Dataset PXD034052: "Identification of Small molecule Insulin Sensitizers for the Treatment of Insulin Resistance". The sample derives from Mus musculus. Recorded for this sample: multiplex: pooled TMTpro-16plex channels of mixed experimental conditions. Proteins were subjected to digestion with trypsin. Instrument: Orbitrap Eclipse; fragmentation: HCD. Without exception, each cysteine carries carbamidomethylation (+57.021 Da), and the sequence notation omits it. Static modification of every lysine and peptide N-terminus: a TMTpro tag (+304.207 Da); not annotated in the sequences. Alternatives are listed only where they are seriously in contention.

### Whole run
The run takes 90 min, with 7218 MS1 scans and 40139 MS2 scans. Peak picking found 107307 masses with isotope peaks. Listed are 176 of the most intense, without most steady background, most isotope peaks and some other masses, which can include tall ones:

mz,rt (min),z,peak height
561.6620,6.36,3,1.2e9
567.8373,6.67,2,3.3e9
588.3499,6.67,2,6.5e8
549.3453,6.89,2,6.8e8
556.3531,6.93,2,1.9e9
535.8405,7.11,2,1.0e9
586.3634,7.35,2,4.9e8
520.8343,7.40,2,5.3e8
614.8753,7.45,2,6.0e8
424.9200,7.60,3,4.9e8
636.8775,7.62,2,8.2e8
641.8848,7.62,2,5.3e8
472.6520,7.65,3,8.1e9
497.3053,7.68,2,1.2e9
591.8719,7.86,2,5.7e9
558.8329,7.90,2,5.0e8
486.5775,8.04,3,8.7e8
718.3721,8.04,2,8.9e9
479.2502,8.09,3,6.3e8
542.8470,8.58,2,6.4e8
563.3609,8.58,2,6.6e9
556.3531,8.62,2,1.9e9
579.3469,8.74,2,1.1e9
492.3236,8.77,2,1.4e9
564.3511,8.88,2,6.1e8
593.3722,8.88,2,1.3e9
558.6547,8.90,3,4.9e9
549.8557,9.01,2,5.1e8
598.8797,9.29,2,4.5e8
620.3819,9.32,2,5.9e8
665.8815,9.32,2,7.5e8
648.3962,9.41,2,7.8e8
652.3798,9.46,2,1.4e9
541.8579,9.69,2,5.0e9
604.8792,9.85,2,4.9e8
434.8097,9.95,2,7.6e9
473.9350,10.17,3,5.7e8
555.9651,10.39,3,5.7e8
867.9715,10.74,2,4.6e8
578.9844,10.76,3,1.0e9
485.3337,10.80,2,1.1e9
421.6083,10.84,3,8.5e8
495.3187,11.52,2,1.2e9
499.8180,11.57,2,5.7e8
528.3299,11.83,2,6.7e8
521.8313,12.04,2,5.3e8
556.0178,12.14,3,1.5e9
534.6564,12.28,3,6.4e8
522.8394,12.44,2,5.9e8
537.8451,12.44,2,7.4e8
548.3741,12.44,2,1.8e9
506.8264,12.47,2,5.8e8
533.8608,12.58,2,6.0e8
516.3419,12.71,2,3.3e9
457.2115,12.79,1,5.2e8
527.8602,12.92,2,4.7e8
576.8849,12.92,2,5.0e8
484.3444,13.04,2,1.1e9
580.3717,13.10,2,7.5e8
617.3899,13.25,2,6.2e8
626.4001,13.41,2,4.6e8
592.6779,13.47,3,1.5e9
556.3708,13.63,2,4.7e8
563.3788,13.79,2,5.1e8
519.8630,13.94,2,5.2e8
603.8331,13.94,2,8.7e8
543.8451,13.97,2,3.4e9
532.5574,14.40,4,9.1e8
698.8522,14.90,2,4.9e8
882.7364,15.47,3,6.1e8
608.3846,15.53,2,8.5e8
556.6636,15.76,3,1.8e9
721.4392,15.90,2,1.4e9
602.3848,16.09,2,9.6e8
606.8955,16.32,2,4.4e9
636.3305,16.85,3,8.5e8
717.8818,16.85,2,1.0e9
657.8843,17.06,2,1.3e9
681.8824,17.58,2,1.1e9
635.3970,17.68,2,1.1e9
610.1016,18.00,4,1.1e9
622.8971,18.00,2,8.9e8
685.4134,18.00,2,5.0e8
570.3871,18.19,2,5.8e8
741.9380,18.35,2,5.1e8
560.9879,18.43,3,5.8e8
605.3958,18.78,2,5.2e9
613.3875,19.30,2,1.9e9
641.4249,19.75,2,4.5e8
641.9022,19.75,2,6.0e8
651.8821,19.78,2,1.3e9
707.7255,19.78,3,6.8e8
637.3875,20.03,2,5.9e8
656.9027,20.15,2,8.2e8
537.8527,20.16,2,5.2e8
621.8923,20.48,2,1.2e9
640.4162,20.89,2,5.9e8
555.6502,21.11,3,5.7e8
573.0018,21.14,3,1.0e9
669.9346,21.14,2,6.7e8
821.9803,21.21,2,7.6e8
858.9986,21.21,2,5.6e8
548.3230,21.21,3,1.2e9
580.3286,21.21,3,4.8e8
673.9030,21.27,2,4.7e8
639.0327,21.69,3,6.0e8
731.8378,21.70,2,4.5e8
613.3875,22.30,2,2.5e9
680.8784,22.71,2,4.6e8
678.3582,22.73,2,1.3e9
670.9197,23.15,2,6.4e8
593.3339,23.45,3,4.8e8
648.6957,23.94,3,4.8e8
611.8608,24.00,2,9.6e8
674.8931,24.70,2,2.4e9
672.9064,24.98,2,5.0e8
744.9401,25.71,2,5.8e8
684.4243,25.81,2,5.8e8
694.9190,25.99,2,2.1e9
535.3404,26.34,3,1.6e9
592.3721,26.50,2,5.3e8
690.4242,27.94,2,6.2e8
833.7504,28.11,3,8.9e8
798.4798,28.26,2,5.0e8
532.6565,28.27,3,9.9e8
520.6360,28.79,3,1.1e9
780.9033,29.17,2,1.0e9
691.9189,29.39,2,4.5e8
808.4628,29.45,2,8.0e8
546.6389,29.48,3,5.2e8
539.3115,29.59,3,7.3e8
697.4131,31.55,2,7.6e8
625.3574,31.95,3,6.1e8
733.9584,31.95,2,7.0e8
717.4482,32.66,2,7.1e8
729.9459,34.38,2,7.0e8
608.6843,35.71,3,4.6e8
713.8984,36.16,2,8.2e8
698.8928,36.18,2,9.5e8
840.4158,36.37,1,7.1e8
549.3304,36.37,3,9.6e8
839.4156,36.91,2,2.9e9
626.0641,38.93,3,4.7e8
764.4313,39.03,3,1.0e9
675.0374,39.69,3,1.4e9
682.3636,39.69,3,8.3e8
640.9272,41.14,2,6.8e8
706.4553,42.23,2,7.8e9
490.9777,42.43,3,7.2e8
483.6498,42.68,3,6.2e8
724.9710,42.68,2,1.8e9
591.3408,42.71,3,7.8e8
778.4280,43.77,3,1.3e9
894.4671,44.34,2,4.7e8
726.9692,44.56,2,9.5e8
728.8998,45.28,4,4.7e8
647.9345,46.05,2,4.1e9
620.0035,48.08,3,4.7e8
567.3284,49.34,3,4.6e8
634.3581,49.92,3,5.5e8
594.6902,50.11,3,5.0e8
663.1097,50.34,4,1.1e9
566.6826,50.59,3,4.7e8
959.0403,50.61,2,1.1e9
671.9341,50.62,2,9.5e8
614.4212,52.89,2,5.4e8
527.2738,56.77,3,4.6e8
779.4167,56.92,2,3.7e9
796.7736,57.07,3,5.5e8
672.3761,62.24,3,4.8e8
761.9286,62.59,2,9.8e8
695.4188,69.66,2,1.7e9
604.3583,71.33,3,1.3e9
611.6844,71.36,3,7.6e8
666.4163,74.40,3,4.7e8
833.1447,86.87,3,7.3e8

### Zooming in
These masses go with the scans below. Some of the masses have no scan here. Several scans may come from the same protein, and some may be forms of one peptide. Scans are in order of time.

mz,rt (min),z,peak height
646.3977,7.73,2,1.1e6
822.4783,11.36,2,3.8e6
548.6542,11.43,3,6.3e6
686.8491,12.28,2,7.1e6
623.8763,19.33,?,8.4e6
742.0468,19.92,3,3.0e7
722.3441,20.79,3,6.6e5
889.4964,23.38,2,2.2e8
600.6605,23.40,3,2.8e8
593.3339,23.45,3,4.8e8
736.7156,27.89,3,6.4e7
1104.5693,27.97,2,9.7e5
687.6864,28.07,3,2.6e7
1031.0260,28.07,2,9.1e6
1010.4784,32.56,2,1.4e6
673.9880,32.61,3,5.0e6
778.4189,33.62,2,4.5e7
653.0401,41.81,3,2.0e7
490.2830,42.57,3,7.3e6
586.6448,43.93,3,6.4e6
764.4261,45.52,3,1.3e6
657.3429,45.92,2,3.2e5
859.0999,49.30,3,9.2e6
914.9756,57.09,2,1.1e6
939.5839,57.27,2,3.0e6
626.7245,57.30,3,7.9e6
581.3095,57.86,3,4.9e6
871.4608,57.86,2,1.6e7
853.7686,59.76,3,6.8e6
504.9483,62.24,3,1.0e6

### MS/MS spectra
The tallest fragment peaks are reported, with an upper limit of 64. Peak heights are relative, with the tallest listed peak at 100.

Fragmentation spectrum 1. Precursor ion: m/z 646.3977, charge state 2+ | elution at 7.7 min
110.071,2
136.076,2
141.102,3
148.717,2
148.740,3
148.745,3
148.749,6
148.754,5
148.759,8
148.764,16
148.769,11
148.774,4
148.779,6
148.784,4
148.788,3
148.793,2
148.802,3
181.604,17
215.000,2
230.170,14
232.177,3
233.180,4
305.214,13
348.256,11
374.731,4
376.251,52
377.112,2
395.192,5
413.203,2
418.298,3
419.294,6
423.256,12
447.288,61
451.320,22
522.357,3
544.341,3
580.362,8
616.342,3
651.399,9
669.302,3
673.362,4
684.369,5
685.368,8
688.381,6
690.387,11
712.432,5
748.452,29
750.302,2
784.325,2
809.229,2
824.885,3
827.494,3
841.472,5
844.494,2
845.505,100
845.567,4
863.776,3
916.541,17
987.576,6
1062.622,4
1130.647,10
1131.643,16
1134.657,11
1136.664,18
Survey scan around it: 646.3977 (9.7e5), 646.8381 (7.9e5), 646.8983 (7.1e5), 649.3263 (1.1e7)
Assignment: AAPPAEK - confident, 99%
Protein: Serine/threonine-protein phosphatase 1 regulatory subunit 10 (Ppp1r10, Q80W00) (or a close relative)
Peak annotations: intact tag = 305.214, a1 = 348.256, y4 2+ = 374.731, b1 = 376.251, int PPAE = 395.192, a2 = 419.294, y5 2+ = 423.256, b2 = 447.288, y1 = 451.320, b3 = 544.341, y2 = 580.362, y3 = 651.399, b5 = 712.432, y4 = 748.452, y5-H2O = 827.494, b6 = 841.472, y5 = 845.505, y6 = 916.541

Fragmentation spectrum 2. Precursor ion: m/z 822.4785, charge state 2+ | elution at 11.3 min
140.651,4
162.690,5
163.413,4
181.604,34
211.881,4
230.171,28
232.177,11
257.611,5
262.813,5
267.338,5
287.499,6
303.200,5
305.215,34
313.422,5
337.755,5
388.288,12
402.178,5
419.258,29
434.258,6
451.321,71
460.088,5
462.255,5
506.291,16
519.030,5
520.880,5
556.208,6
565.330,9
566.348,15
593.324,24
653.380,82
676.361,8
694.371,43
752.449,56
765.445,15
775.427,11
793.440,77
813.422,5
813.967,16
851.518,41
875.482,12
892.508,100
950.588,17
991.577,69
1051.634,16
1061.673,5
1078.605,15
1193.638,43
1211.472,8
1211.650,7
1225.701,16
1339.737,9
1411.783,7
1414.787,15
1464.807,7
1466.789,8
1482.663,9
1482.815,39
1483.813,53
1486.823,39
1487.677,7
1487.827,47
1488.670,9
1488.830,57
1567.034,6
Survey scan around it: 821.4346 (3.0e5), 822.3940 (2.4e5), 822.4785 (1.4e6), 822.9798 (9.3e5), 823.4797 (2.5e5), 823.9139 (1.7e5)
Assignment: NSSTVVVSDK - confident, 99%
Protein: Serine/threonine-protein phosphatase 1 regulatory subunit 10 (Ppp1r10, Q80W00)
Peak annotations: intact tag = 305.215, b1 = 419.258, y1 = 451.321, b2 = 506.291, a3 = 565.330, y2 = 566.348, b3 = 593.324, y3 = 653.380, b4-H2O = 676.361, b4 = 694.371, y4 = 752.449, a5 = 765.445, b5-H2O = 775.427, b5 = 793.440, parent-NH3 2+ = 813.967, y5 = 851.518, b6-NH3 = 875.482, b6 = 892.508, y6 = 950.588, b7 = 991.577, y7 = 1051.634, b8 = 1078.605, b9 = 1193.638, y9 = 1225.701

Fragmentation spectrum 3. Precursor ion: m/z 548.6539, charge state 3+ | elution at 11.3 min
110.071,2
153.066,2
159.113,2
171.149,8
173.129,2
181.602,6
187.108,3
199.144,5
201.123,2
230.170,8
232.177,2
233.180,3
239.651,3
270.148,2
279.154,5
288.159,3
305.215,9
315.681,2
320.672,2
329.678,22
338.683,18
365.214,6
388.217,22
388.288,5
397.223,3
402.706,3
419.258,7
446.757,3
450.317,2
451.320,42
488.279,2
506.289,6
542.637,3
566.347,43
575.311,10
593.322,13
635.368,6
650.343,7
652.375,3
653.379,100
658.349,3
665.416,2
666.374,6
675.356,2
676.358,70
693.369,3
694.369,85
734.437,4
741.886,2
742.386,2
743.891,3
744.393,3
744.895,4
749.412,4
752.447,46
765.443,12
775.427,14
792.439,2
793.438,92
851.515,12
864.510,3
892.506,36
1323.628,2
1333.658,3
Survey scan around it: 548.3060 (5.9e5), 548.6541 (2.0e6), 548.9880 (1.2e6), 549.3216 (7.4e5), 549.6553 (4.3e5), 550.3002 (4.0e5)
The same neutral mass as scan 2, at another charge and at about the same time. The peaks in common include scan 2's b4, b5, b6, y1, y2, y3, y4 and y5.
Assignment: NSSTVVVSDK - confident, 99%
Protein: Serine/threonine-protein phosphatase 1 regulatory subunit 10 (Ppp1r10, Q80W00)
Peak annotations: int VS-CO = 159.113, int VV-CO = 171.149, int TV-CO = 173.129, int VS = 187.108, int VV = 199.144, int TV = 201.123, intact tag = 305.215, b1 = 419.258, y1 = 451.320, b2-H2O = 488.279, b2 = 506.289, y2 = 566.347, b3-H2O = 575.311, b3 = 593.322, y3-H2O = 635.368, y3 = 653.379, a4 = 666.374, b4-H2O = 676.358, b4 = 694.369, y4-H2O = 734.437, y4 = 752.447, a5 = 765.443, b5-H2O = 775.427, b5 = 793.438, y5 = 851.515, a6 = 864.510, b6 = 892.506

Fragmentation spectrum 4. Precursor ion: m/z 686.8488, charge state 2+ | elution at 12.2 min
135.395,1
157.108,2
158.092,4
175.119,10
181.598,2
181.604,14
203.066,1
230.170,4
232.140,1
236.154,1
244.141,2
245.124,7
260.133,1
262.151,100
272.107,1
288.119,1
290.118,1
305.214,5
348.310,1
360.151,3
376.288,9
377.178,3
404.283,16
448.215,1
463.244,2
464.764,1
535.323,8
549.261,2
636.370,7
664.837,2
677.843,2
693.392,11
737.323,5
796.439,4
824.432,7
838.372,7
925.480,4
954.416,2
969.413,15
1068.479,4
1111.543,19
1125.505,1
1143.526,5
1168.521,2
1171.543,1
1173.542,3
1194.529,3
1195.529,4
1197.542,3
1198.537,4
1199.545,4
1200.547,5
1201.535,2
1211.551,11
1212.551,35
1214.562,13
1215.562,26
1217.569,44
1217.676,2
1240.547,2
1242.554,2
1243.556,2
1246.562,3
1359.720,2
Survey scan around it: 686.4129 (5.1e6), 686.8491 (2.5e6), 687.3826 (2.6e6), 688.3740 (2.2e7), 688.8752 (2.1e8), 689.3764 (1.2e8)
Assignment: VMTGMTADSR - confident, 99%
Protein: Proteasome subunit alpha type-6 (Psma6, Q9QUM9)
Peak annotations: y1-H2O = 157.108, y1-NH3 = 158.092, y1 = 175.119, int DS = 203.066, y2-H2O = 244.141, y2-NH3 = 245.124, y2 = 262.151, int MTG-H2O = 272.107, int TAD = 288.119, int MTG = 290.118, intact tag = 305.214, y3-NH3 = 360.151, a1 = 376.288, y3 = 377.178, b1 = 404.283, y4 = 448.215, b2 = 535.323, y5 = 549.261, b3 = 636.370, parent-H2O 2+ = 677.843, b4 = 693.392, y7 = 737.323, a5 = 796.439, b5 = 824.432, y8 = 838.372, b6 = 925.480, y9 = 969.413, b8 = 1111.543

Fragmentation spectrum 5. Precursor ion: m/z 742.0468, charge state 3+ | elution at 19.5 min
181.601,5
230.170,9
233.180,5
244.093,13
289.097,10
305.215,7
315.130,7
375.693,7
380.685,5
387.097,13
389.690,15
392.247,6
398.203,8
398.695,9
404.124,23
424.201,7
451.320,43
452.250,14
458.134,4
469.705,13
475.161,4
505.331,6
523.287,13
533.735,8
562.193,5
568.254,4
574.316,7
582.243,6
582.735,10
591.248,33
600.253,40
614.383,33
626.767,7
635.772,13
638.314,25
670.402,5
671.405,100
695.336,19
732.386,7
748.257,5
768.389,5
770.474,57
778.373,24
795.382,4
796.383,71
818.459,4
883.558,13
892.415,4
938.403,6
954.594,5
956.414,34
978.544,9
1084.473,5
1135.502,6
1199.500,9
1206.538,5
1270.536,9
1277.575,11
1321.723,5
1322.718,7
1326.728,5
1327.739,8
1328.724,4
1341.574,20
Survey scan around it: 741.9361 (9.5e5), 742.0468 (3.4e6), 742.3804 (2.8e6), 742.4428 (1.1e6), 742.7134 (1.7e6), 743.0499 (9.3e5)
Assignment: M(ox)ADGTCQDAAIVGYK - confident, 99%
Protein: Profilin-1 (Pfn1, P62962)
Peak annotations: int QD = 244.093, int CQ = 289.097, intact tag = 305.215, int QDA = 315.130, int CQD = 404.124, y1 = 451.320, b1 = 452.250, int CQDA = 475.161, b2 = 523.287, b3-CH4SO = 574.316, y2 = 614.383, b3 = 638.314, y3 = 671.405, b4 = 695.336, b5-CH4SO = 732.386, a5 = 768.389, y4 = 770.474, b5-H2O = 778.373, b5 = 796.383, y5 = 883.558, b6-CH4SO = 892.415, b6-H2O = 938.403, y6 = 954.594, b6 = 956.414, b7 = 1084.473, b8-CH4SO = 1135.502, b8 = 1199.500, b9-CH4SO = 1206.538, b9 = 1270.536, b10-CH4SO = 1277.575, b10 = 1341.574

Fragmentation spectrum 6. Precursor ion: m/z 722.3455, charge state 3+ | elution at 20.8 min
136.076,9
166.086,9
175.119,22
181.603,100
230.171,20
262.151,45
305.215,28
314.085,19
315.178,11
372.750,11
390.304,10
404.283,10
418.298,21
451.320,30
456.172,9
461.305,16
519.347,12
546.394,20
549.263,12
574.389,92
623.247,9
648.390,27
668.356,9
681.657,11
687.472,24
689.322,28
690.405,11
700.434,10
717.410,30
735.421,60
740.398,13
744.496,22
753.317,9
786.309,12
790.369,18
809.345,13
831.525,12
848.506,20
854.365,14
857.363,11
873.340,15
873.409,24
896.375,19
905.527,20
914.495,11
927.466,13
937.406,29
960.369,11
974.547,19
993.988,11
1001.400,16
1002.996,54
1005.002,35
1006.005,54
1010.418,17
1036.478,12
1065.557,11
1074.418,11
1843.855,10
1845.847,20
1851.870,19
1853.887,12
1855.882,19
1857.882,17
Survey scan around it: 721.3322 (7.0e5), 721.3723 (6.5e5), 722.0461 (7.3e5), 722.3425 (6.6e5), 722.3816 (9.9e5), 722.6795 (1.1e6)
Against scan 4, this peptide measures about 792.33 Da heavier. The peaks in common include scan 4's y1, y2 and y5.
Assignment: ITESIGCVM(ox)TGM(ox)TADSR - confident, 99%
Protein: Proteasome subunit alpha type-6 (Psma6, Q9QUM9)
Peak annotations: y1 = 175.119, y2 = 262.151, intact tag = 305.215, a1 = 390.304, b1 = 418.298, b2 = 519.347, y5 = 549.263, b3 = 648.390, y7-CH4SO = 689.322, b4-H2O = 717.410, b4 = 735.421, y7 = 753.317, y8-CH4SO = 790.369, b5 = 848.506, y8 = 854.365, b6 = 905.527, y9-CH4SO = 937.406, y9 = 1001.400, y10-CH4SO = 1036.478, b7 = 1065.557

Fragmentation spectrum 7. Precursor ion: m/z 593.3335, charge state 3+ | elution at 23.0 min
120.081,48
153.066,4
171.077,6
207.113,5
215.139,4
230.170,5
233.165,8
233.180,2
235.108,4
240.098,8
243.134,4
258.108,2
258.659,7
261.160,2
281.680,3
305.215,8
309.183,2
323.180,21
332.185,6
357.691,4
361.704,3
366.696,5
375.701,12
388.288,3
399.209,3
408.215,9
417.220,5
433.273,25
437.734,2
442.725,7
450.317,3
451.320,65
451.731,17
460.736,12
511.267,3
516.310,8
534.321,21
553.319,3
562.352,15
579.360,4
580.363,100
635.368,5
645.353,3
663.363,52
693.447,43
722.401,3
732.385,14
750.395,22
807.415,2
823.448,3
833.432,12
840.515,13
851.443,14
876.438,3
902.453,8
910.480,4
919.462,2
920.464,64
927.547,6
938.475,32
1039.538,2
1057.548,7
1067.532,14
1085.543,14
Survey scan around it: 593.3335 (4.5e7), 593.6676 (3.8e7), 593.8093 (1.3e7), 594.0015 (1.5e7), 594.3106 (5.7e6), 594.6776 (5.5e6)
Assignment: QTESTSFLEK - confident, 99%
Protein: Proteasome subunit alpha type-6 (Psma6, Q9QUM9)
Peak annotations: imm. F = 120.081, int SF-CO = 207.113, int LE-CO = 215.139, int FL-CO = 233.165, int SF = 235.108, int LE = 243.134, int FL = 261.160, y2-H2O 2+ = 281.680, intact tag = 305.215, b1 = 433.273, y1 = 451.320, b2-H2O = 516.310, b2 = 534.321, y2-H2O = 562.352, y2 = 580.363, a3 = 635.368, b3-H2O = 645.353, b3 = 663.363, y3 = 693.447, a4 = 722.401, b4-H2O = 732.385, b4 = 750.395, a5 = 823.448, b5-H2O = 833.432, y4 = 840.515, b5 = 851.443, a6 = 910.480, b6-H2O = 920.464, y5 = 927.547, b6 = 938.475, a7 = 1057.548, b7-H2O = 1067.532, b7 = 1085.543

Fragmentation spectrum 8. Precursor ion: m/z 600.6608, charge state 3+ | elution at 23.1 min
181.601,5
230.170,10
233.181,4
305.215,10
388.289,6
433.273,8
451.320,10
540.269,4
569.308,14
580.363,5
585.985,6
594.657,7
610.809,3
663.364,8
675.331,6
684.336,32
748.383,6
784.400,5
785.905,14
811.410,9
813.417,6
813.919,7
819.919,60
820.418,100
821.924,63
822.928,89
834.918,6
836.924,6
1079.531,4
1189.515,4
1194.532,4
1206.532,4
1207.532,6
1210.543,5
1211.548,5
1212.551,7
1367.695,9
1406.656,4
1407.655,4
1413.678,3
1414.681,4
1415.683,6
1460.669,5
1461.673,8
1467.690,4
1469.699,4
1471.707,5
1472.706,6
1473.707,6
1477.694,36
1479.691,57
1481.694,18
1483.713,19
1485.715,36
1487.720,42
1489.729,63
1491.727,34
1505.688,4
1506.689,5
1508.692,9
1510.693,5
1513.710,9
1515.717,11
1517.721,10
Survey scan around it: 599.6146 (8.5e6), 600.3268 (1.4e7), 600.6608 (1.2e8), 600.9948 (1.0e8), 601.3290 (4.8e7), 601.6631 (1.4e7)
Assignment: no reliable match

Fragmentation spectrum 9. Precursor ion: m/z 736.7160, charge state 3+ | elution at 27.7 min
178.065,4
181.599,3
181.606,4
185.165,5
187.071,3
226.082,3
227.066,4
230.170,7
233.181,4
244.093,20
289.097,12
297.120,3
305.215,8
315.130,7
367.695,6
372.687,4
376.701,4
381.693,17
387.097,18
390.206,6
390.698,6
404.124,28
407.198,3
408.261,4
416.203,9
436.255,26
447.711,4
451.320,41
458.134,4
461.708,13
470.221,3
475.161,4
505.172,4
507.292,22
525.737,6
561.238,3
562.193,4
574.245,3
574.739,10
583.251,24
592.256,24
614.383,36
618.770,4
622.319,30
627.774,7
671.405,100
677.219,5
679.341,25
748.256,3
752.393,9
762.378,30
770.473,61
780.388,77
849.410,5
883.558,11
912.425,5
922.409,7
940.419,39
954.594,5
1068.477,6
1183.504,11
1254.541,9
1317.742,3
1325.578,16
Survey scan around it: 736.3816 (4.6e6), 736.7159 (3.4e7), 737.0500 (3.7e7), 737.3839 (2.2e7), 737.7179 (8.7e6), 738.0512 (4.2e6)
Compared with scan 5, this peptide measures about 15.99 Da lighter. Shared peaks include that scan's y1, y2, y3, y4, y5 and y6. Shifted by that mass: scan 5's b1 to 436.255, b2 to 507.292, b3 to 622.319, b4 to 679.341, b5 to 780.388.
Assignment: MADGTCQDAAIVGYK - confident, 99%
Protein: Profilin-1 (Pfn1, P62962)
Peak annotations: int AD = 187.071, int QD = 244.093, int CQ = 289.097, intact tag = 305.215, int QDA = 315.130, int CQD = 404.124, a1 = 408.261, b1 = 436.255, y1 = 451.320, int CQDA = 475.161, int TCQD = 505.172, b2 = 507.292, y2 = 614.383, b3 = 622.319, y3 = 671.405, b4 = 679.341, a5 = 752.393, b5-H2O = 762.378, y4 = 770.473, b5 = 780.388, y5 = 883.558, a6 = 912.425, b6-H2O = 922.409, b6 = 940.419, y6 = 954.594, b7 = 1068.477, b8 = 1183.504, b9 = 1254.541, b10 = 1325.578

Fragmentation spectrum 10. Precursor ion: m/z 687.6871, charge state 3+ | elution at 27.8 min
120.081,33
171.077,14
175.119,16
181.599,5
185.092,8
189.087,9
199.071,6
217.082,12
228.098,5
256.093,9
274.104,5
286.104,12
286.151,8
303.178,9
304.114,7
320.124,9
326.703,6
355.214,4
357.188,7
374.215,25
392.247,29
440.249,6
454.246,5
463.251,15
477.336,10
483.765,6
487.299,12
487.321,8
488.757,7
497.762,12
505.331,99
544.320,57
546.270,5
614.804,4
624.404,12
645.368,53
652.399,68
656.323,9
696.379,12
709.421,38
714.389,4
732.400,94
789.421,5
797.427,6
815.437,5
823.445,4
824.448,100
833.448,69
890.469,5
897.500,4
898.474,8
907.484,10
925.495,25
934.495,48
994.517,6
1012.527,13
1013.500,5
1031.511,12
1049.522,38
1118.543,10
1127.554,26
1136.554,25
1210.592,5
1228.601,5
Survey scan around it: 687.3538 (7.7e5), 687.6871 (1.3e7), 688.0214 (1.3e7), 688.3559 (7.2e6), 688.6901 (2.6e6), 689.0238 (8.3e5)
Assignment: SLFGDTSDTTSTGLAQR - confident, 99%
Protein: Proteasome assembly chaperone 4 (Psmg4, P0C7N9)
Peak annotations: imm. F = 120.081, int TS-H2O = 171.077, y1 = 175.119, int TS = 189.087, int DT-H2O = 199.071, int DT = 217.082, int GDT-H2O = 256.093, int GDT = 274.104, int DTS-H2O = 286.104, y2-NH3 = 286.151, y2 = 303.178, int DTS = 304.114, int FGD = 320.124, y3-NH3 = 357.188, y3 = 374.215, b1 = 392.247, a2 = 477.336, y4 = 487.299, b2-H2O = 487.321, b2 = 505.331, y5 = 544.320, a3 = 624.404, y6 = 645.368, b3 = 652.399, b4 = 709.421, y7-H2O = 714.389, y7 = 732.400, y8-H2O = 815.437, b5 = 824.448, y8 = 833.448, a6 = 897.500, b6-H2O = 907.484, b6 = 925.495, y9 = 934.495, b7-H2O = 994.517, b7 = 1012.527, y10-H2O = 1031.511, y10 = 1049.522, y11-H2O = 1118.543, b8 = 1127.554, y11 = 1136.554, b9-H2O = 1210.592, b9 = 1228.601

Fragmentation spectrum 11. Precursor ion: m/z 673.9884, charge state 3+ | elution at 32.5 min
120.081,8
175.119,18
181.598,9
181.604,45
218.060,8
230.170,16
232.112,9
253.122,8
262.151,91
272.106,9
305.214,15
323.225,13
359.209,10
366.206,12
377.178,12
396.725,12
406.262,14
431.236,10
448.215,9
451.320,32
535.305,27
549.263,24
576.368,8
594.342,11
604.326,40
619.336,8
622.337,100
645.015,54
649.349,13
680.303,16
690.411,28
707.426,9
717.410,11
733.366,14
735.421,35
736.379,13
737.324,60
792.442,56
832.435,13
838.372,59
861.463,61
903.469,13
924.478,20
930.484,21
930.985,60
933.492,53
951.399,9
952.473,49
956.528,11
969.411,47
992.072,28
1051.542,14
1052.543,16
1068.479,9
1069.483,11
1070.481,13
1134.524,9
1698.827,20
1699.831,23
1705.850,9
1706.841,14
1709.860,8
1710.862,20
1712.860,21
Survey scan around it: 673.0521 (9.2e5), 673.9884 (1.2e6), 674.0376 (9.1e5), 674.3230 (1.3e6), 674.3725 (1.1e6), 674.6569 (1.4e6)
Against scan 4, this peptide measures about 647.26 Da heavier. The peaks in common include that scan's y1, y2, y3, y4, y5, y7, y8 and y9. Shifted by that mass: that scan's b1 to 1051.542 (b7 here).
Assignment: TESIGCVMTGMTADSR - confident, 99%
Protein: Proteasome subunit alpha type-6 (Psma6, Q9QUM9)
Peak annotations: y1 = 175.119, int GC = 218.060, y2 = 262.151, intact tag = 305.214, y3 = 377.178, b1 = 406.262, y4 = 448.215, b2 = 535.305, y5 = 549.263, a3 = 594.342, b3-H2O = 604.326, b3 = 622.337, y6 = 680.303, a4 = 707.426, b4-H2O = 717.410, b4 = 735.421, y7 = 737.324, b5 = 792.442, y8 = 838.372, a6 = 924.478, y9-H2O = 951.399, b6 = 952.473, y9 = 969.411, b7 = 1051.542, b7 iso1 = 1052.543, y10 = 1068.479, y10 iso1 = 1069.483, y10 iso2 = 1070.481

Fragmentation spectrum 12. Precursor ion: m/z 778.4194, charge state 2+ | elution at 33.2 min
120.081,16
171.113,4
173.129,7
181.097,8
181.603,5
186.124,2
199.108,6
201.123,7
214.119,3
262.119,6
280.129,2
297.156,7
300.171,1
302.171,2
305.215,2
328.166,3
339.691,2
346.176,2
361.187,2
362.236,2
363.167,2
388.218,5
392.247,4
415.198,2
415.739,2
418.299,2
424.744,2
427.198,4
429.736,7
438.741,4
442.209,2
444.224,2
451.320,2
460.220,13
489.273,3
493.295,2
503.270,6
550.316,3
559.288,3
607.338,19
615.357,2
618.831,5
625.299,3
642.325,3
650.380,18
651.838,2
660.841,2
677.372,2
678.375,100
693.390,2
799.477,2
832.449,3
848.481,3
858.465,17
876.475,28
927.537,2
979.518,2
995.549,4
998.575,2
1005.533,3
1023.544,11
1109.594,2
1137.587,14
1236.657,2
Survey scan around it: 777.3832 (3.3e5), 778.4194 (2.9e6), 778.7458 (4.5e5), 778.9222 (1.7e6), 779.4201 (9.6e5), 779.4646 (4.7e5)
Assignment: STGGAPTFNVTVT - confident, 99%
Protein: Profilin-1 (Pfn1, P62962)
Peak annotations: imm. F = 120.081, int PT-CO = 171.113, int PT-H2O = 181.097, int NV-CO = 186.124, int PT = 199.108, y2-H2O = 201.123, int NV = 214.119, int FN = 262.119, y3-H2O = 302.171, intact tag = 305.215, int PTF-H2O = 328.166, int PTF = 346.176, int FNV = 361.187, int TFN = 363.167, b1 = 392.247, int PTFN = 460.220, b2 = 493.295, b3 = 550.316, int PTFNV = 559.288, b4 = 607.338, a5 = 650.380, b5 = 678.375, a7 = 848.481, b7-H2O = 858.465, b7 = 876.475, a8 = 995.549, b8-H2O = 1005.533, b8 = 1023.544, a9 = 1109.594, b9 = 1137.587, b10 = 1236.657

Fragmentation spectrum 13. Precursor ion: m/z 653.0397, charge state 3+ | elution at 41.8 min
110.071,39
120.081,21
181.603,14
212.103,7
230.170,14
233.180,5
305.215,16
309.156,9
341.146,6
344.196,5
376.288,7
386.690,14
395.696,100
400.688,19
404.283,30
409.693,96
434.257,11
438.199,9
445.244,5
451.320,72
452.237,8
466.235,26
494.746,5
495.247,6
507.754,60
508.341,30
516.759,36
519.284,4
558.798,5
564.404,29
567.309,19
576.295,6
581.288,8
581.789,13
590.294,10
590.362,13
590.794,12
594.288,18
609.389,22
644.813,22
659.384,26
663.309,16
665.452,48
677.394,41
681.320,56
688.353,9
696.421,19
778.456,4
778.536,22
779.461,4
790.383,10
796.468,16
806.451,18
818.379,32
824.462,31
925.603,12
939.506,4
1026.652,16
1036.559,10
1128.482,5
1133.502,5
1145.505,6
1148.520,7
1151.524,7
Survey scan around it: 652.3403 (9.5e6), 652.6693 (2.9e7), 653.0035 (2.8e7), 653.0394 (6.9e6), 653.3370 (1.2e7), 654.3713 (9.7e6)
Assignment: ECSHITFLTIK - confident, 99%
Protein: Lysosomal protective protein (Ctsa, P16675)
Peak annotations: imm. H = 110.071, imm. F = 120.081, intact tag = 305.215, b4-H2O 2+ = 400.688, b4 2+ = 409.693, b1 = 434.257, y1 = 451.320, b5 2+ = 466.235, b6-H2O 2+ = 507.754, b6 2+ = 516.759, y2 = 564.404, b7-H2O 2+ = 581.288, b7 2+ = 590.294, b7 2+ iso1 = 590.794, b2 = 594.288, b3-H2O = 663.309, y3 = 665.452, b3 = 681.320, b9-H2O 2+ = 688.353, y4 = 778.536, a4 = 790.383, b4 = 818.379, y5 = 925.603, y6 = 1026.652

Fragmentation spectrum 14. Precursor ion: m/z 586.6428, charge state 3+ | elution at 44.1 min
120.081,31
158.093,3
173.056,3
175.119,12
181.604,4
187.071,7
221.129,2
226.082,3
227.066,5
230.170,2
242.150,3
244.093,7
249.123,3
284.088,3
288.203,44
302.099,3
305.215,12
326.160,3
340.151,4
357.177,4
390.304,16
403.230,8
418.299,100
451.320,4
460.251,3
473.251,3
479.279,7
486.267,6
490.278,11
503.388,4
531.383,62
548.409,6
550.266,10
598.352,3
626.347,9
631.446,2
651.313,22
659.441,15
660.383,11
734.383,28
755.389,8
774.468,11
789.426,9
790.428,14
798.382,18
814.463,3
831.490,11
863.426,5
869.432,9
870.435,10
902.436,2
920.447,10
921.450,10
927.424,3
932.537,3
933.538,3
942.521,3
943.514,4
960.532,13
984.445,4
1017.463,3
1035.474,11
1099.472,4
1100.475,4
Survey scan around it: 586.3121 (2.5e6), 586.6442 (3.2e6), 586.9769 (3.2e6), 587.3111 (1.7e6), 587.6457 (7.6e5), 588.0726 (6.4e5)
Assignment: LLQDGEFTM(ox)DLR - confident, 99%
Protein: Profilin-1 (Pfn1, P62962)
Peak annotations: imm. F = 120.081, y1-NH3 = 158.093, int DG = 173.056, y1 = 175.119, int GE = 187.071, int FT-CO = 221.129, int LQ = 242.150, int QD = 244.093, int FT = 249.123, int DGE-H2O = 284.088, y2 = 288.203, int DGE = 302.099, intact tag = 305.215, y5 2+ = 326.160, int LQD = 357.177, a1 = 390.304, y3 = 403.230, b1 = 418.299, y4-CH4SO = 486.267, a2 = 503.388, b2 = 531.383, y4 = 550.266, a3 = 631.446, y5 = 651.313, b3 = 659.441, y6-CH4SO = 734.383, b4 = 774.468, y6 = 798.382, b5-NH3 = 814.463, b5 = 831.490, y7-CH4SO = 863.426, y8-CH4SO = 920.447, y8-CH4SO iso1 = 921.450, y7 = 927.424, a6 = 932.537, a6 iso1 = 933.538, b6-H2O = 942.521, b6-NH3 = 943.514, b6 = 960.532, y8 = 984.445, y9-CH4SO = 1035.474, y9 = 1099.472, y9 iso1 = 1100.475

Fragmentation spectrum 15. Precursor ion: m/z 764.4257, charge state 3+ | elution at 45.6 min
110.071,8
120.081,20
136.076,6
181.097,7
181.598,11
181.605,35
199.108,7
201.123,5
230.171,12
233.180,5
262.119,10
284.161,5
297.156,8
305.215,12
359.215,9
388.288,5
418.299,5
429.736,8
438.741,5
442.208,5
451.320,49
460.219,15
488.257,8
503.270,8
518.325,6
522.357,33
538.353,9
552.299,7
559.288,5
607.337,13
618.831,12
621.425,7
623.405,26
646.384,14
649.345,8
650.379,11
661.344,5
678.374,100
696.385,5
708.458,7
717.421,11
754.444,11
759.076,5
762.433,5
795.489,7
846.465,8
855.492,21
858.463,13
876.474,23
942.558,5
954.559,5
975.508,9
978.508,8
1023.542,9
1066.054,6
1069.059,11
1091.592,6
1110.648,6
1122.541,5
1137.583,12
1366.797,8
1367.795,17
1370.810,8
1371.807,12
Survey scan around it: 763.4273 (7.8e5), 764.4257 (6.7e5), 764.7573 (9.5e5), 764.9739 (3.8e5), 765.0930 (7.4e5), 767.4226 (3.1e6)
Against scan 12, this peptide measures about 735.43 Da heavier. Recurring here: scan 12's b4, b5, b7, b8 and b9.
Assignment: STGGAPTFNVTVTMTAK - confident, 99%
Protein: Profilin-1 (Pfn1, P62962)
Peak annotations: imm. F = 120.081, int PT-H2O = 181.097, int PT = 199.108, int VT = 201.123, int FN = 262.119, intact tag = 305.215, y1 = 451.320, int PTFN = 460.219, y2 = 522.357, int PTFNV = 559.288, b4 = 607.337, y3 = 623.405, a5 = 650.379, b5 = 678.374, y4 = 754.444, y5 = 855.492, b7-H2O = 858.463, b7 = 876.474, y6 = 954.559, b8 = 1023.542, b9 = 1137.583

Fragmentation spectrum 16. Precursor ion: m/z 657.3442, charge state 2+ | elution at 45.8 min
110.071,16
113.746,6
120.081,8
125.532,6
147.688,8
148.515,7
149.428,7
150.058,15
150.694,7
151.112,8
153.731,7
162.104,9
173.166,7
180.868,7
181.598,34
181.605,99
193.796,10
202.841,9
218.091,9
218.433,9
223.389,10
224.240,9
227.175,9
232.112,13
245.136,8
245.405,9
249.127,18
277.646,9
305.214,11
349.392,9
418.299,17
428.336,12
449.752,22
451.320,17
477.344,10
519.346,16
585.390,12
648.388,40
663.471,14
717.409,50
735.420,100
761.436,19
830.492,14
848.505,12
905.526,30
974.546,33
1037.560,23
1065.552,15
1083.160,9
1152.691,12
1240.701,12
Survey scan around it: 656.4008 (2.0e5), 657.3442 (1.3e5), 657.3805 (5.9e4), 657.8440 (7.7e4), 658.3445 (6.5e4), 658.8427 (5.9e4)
Relative to scan 6, this peptide measures about 851.34 Da lighter. Recurring here: scan 6's b1, b2, b3, b4, b5, b6 and b7. Shifted by that mass: that scan's y9 to 150.058 (y1 here).
Assignment: ITESIGCVM - confident, 99%
Protein: Proteasome subunit alpha type-6 (Psma6, Q9QUM9)
Peak annotations: y1 = 150.058, y2 = 249.127, intact tag = 305.214, b1 = 418.299, b2 = 519.346, b3 = 648.388, b4-H2O = 717.409, b4 = 735.420, b5-H2O = 830.492, b5 = 848.505, b6 = 905.526, a7 = 1037.560, b7 = 1065.552

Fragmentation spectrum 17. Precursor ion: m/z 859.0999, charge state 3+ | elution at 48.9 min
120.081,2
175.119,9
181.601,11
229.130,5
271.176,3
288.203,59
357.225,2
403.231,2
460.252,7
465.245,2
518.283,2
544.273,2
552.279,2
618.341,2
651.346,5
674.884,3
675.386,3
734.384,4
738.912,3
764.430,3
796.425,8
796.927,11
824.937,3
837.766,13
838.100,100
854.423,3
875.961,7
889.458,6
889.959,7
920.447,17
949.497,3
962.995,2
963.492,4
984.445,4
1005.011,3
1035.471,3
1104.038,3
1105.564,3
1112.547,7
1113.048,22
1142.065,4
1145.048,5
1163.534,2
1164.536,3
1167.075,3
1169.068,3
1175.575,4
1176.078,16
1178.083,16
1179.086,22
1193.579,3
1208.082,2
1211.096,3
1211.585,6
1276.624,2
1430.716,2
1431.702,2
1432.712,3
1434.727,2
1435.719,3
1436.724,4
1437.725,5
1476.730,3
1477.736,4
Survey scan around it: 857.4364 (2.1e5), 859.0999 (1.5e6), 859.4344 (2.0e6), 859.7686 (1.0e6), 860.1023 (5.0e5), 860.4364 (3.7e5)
Relative to scan 14, the neutral mass is about 817.37 Da heavier. The peaks in common include that scan's y1, y2, y3 and y8.
Assignment: CSVIRDSLLQDGEFTM(ox)DLR - confident, 99%
Protein: Profilin-1 (Pfn1, P62962)
Peak annotations: imm. F = 120.081, y1 = 175.119, y2-NH3 = 271.176, y2 = 288.203, y3 = 403.231, b1 = 465.245, b6 2+ = 518.283, b2 = 552.279, b8 2+ = 618.341, b3 = 651.346, b9 2+ = 674.884, b9 2+ iso1 = 675.386, y6-CH4SO = 734.384, b10 2+ = 738.912, b4 = 764.430, b11 2+ = 796.425, b11 2+ iso1 = 796.927, b12 2+ = 824.937, parent-CH4SO 3+ = 837.766, b13 2+ = 889.458, b13 2+ iso1 = 889.959, y8-CH4SO = 920.447, b14 2+ = 962.995, b14 2+ iso1 = 963.492, y8 = 984.445, b15-NH3 2+ = 1005.011, y9-CH4SO = 1035.471, b7-NH3 = 1105.564, y10-CH4SO = 1163.534, y10-CH4SO iso1 = 1164.536, y11-CH4SO = 1276.624, y13-CH4SO = 1476.730, y13-CH4SO iso1 = 1477.736

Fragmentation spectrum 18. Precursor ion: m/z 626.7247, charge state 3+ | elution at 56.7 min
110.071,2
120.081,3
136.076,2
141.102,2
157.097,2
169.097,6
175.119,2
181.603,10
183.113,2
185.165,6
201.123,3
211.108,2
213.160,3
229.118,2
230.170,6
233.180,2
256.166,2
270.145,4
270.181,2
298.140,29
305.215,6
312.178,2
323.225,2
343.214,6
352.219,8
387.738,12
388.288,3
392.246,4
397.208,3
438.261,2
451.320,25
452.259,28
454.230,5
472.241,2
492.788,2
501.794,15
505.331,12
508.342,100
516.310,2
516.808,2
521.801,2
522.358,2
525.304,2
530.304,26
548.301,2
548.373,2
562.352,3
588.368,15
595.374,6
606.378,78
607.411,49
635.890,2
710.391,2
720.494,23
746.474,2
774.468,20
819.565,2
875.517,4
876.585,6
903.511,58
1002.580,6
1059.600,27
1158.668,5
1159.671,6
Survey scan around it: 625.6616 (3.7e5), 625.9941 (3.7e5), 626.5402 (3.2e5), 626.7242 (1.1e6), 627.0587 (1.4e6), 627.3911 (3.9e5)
Assignment: SITPAEVGVLVGK - confident, 99%
Protein: Profilin-1 (Pfn1, P62962)
Peak annotations: int PA-CO = 141.102, int VG = 157.097, int PA = 169.097, int VL-CO = 185.165, int EV-CO = 201.123, int EV-H2O = 211.108, int VL = 213.160, int EV = 229.118, int VGV = 256.166, int TPA = 270.145, int GVL = 270.181, int PAE = 298.140, intact tag = 305.215, b1 = 392.246, int PAEV = 397.208, y1 = 451.320, int PAEVG = 454.230, b2 = 505.331, y2 = 508.342, y9 2+ = 588.368, b3 = 606.378, y3 = 607.411, y4 = 720.494, a5 = 746.474, b5 = 774.468, y5 = 819.565, a6 = 875.517, y6 = 876.585, b6 = 903.511, b7 = 1002.580, b8 = 1059.600, b9 = 1158.668, b9 iso1 = 1159.671

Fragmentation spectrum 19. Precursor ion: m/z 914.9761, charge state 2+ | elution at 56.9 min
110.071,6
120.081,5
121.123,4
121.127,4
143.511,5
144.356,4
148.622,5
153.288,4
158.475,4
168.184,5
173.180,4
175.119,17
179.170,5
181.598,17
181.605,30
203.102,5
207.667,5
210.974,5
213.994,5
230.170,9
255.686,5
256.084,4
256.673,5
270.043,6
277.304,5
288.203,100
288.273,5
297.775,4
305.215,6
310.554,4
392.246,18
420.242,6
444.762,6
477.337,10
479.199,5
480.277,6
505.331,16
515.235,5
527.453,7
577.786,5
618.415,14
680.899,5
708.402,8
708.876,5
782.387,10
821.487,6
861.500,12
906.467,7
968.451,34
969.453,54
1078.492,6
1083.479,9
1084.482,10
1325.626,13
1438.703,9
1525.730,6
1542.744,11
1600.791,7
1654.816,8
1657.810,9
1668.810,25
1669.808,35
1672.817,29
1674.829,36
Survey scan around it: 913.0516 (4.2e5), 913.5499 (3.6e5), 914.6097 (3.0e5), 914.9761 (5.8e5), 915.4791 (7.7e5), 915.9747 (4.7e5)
Assignment: SLLQDGEFTMDLR - confident, 99%
Protein: Profilin-1 (Pfn1, P62962)
Peak annotations: imm. F = 120.081, y1 = 175.119, y2 = 288.203, intact tag = 305.215, b1 = 392.246, a2 = 477.337, b2 = 505.331, b3 = 618.415, y6 = 782.387, b5 = 861.500, parent-NH3 2+ = 906.467, y8 = 968.451, y9 = 1083.479, y9 iso1 = 1084.482

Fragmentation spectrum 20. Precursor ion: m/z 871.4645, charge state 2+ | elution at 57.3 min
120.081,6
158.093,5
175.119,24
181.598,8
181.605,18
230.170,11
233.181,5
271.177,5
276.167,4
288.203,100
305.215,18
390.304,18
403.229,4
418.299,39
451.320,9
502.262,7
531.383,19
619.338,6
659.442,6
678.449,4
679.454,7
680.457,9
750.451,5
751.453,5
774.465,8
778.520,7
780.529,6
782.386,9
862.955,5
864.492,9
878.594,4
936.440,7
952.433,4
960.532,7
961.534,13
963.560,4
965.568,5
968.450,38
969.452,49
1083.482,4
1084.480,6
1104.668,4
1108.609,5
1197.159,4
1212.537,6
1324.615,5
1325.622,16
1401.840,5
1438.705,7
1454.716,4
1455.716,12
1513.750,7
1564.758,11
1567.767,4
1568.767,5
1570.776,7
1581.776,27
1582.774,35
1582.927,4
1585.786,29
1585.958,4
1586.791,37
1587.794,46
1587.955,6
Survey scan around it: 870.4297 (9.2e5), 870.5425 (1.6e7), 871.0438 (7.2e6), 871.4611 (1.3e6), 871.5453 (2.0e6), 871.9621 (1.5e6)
Against scan 14, the neutral mass is about 15.99 Da lighter. Recurring here: scan 14's b1, b2, b3, b4, b6, y1, y2 and y3. Shifted by that mass: that scan's y6 to 782.386, y8 to 968.450, y9 to 1083.482.
Assignment: LLQDGEFTMDLR - confident, 99%
Protein: Profilin-1 (Pfn1, P62962)
Peak annotations: imm. F = 120.081, y1-NH3 = 158.093, y1 = 175.119, y2-NH3 = 271.177, y2 = 288.203, intact tag = 305.215, a1 = 390.304, y3 = 403.229, b1 = 418.299, b2 = 531.383, b3 = 659.442, b4 = 774.465, y6 = 782.386, b6 = 960.532, y8 = 968.450, y9 = 1083.482, y9 iso1 = 1084.480, y11 = 1324.615, b10 = 1454.716

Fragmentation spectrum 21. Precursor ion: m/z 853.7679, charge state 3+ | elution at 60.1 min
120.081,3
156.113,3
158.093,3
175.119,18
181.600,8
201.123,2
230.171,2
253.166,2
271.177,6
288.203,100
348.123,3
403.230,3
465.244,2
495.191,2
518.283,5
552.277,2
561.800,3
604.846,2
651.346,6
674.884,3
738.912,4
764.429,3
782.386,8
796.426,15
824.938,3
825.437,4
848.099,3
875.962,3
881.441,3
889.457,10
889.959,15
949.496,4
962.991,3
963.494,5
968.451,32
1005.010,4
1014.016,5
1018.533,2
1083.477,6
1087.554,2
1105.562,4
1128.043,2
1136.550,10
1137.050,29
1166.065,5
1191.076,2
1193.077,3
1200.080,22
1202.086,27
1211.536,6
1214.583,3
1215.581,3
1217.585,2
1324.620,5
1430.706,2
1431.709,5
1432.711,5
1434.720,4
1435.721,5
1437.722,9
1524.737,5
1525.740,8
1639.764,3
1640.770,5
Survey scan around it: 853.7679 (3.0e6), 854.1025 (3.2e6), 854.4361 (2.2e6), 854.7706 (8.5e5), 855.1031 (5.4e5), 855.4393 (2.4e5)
Against scan 17, this peptide measures about 16.00 Da lighter. Recurring here: that scan's b10 2+, b11 2+, b12 2+, b13 2+, b14 2+, y1, y2 and y3. Shifted by that mass: that scan's y8 to 968.451.
Assignment: CSVIRDSLLQDGEFTMDLR - confident, 99%
Protein: Profilin-1 (Pfn1, P62962)
Peak annotations: imm. F = 120.081, y1-NH3 = 158.093, y1 = 175.119, int SL = 201.123, y2-NH3 = 271.177, y2 = 288.203, int TMD = 348.123, y3 = 403.230, b1 = 465.244, int FTMD = 495.191, b6 2+ = 518.283, b2 = 552.277, b7 2+ = 561.800, b3 = 651.346, b9 2+ = 674.884, b10 2+ = 738.912, b4 = 764.429, y6 = 782.386, b11 2+ = 796.426, b12 2+ = 824.938, b12 2+ iso1 = 825.437, parent-NH3 3+ = 848.099, b13 2+ = 889.457, b13 2+ iso1 = 889.959, b14 2+ = 962.991, b14 2+ iso1 = 963.494, y8 = 968.451, b15-NH3 2+ = 1005.010, b6-NH3 = 1018.533, y9 = 1083.477, b7-NH3 = 1105.562, b17-NH3 2+ = 1128.043, b17 2+ = 1136.550, y10 = 1211.536, y11 = 1324.620, y13 = 1524.737, y13 iso1 = 1525.740, y14 = 1639.764, y14 iso1 = 1640.770

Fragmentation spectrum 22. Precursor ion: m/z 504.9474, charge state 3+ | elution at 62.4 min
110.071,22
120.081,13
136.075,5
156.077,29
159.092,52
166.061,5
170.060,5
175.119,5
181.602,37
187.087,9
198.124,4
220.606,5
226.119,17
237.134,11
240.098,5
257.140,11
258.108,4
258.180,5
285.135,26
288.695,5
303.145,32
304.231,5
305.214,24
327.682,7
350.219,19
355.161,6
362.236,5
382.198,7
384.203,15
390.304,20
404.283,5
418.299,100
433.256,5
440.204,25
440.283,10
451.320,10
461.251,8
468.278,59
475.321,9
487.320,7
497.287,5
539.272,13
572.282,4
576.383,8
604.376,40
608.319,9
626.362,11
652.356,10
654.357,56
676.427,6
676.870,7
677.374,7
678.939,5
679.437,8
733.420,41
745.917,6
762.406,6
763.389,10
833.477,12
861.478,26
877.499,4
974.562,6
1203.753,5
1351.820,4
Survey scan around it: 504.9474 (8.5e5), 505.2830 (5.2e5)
Assignment: LWEQLVHFH - confident, 99%
Protein: Proteasome assembly chaperone 4 (Psmg4, P0C7N9)
Peak annotations: imm. H = 110.071, imm. F = 120.081, y1 = 156.077, imm. W = 159.092, y3 2+ = 220.606, int VH = 237.134, int EQ-H2O = 240.098, int EQ = 258.108, y2-H2O = 285.135, y2 = 303.145, intact tag = 305.214, int LVH = 350.219, y6-NH3 2+ = 382.198, int VHF = 384.203, a1 = 390.304, b1 = 418.299, y3 = 440.204, int LVHF = 497.287, y4 = 539.272, a2 = 576.383, b2 = 604.376, y5 = 652.356, b3 = 733.420, y6-NH3 = 763.389, b4 = 861.478, b5 = 974.562

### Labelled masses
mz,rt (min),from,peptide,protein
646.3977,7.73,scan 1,AAPPAEK,Ppp1r10 (or a close relative)
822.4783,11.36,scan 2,NSSTVVVSDK,Ppp1r10
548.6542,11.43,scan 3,NSSTVVVSDK,Ppp1r10
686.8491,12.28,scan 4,VMTGMTADSR,Psma6
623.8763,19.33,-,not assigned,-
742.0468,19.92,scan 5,M(ox)ADGTCQDAAIVGYK,Pfn1
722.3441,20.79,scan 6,ITESIGCVM(ox)TGM(ox)TADSR,Psma6
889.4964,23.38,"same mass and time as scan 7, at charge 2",QTESTSFLEK,Psma6
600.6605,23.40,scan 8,not assigned,-
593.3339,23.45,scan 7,QTESTSFLEK,Psma6
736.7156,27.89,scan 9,MADGTCQDAAIVGYK,Pfn1
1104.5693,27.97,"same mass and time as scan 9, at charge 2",MADGTCQDAAIVGYK,Pfn1
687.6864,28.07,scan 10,SLFGDTSDTTSTGLAQR,Psmg4
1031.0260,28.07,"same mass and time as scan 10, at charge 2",SLFGDTSDTTSTGLAQR,Psmg4
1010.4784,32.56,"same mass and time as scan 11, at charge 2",TESIGCVMTGMTADSR,Psma6
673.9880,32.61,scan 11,TESIGCVMTGMTADSR,Psma6
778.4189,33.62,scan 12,STGGAPTFNVTVT,Pfn1
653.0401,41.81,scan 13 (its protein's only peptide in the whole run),ECSHITFLTIK,Ctsa (rests on one peptide)
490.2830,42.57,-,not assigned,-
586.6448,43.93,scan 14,LLQDGEFTM(ox)DLR,Pfn1
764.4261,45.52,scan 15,STGGAPTFNVTVTMTAK,Pfn1
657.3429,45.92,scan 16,ITESIGCVM,Psma6
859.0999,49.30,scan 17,CSVIRDSLLQDGEFTM(ox)DLR,Pfn1
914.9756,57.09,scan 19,SLLQDGEFTMDLR,Pfn1
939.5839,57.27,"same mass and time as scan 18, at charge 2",SITPAEVGVLVGK,Pfn1
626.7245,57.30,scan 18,SITPAEVGVLVGK,Pfn1
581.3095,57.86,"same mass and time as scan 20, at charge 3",LLQDGEFTMDLR,Pfn1
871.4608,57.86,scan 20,LLQDGEFTMDLR,Pfn1
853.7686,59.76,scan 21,CSVIRDSLLQDGEFTMDLR,Pfn1
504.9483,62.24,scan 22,LWEQLVHFH,Psmg4

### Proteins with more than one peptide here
- Scans 1, 2 and 3: 2 peptides of Serine/threonine-protein phosphatase 1 regulatory subunit 10 (Ppp1r10, Q80W00). These scans cover residues 226-235 and 255-261 of its 888 residues. 1 of the peptides could also come from a close relative.
- Scans 4, 6, 7, 11 and 16: 5 peptides of Proteasome subunit alpha type-6 (Psma6, Q9QUM9). These scans cover residues 72-88 and 172-181 of its 246 residues.
- Scans 5, 9, 12, 14, 15, 17, 18, 19, 20 and 21: 7 peptides of Profilin-1 (Pfn1, P62962). These scans cover residues 12-26, 42-54, 71-89 and 92-108 of its 140 residues.
- Scans 10 and 22: 2 peptides of Proteasome assembly chaperone 4 (Psmg4, P0C7N9). These scans cover residues 21-29 and 66-82 of its 123 residues.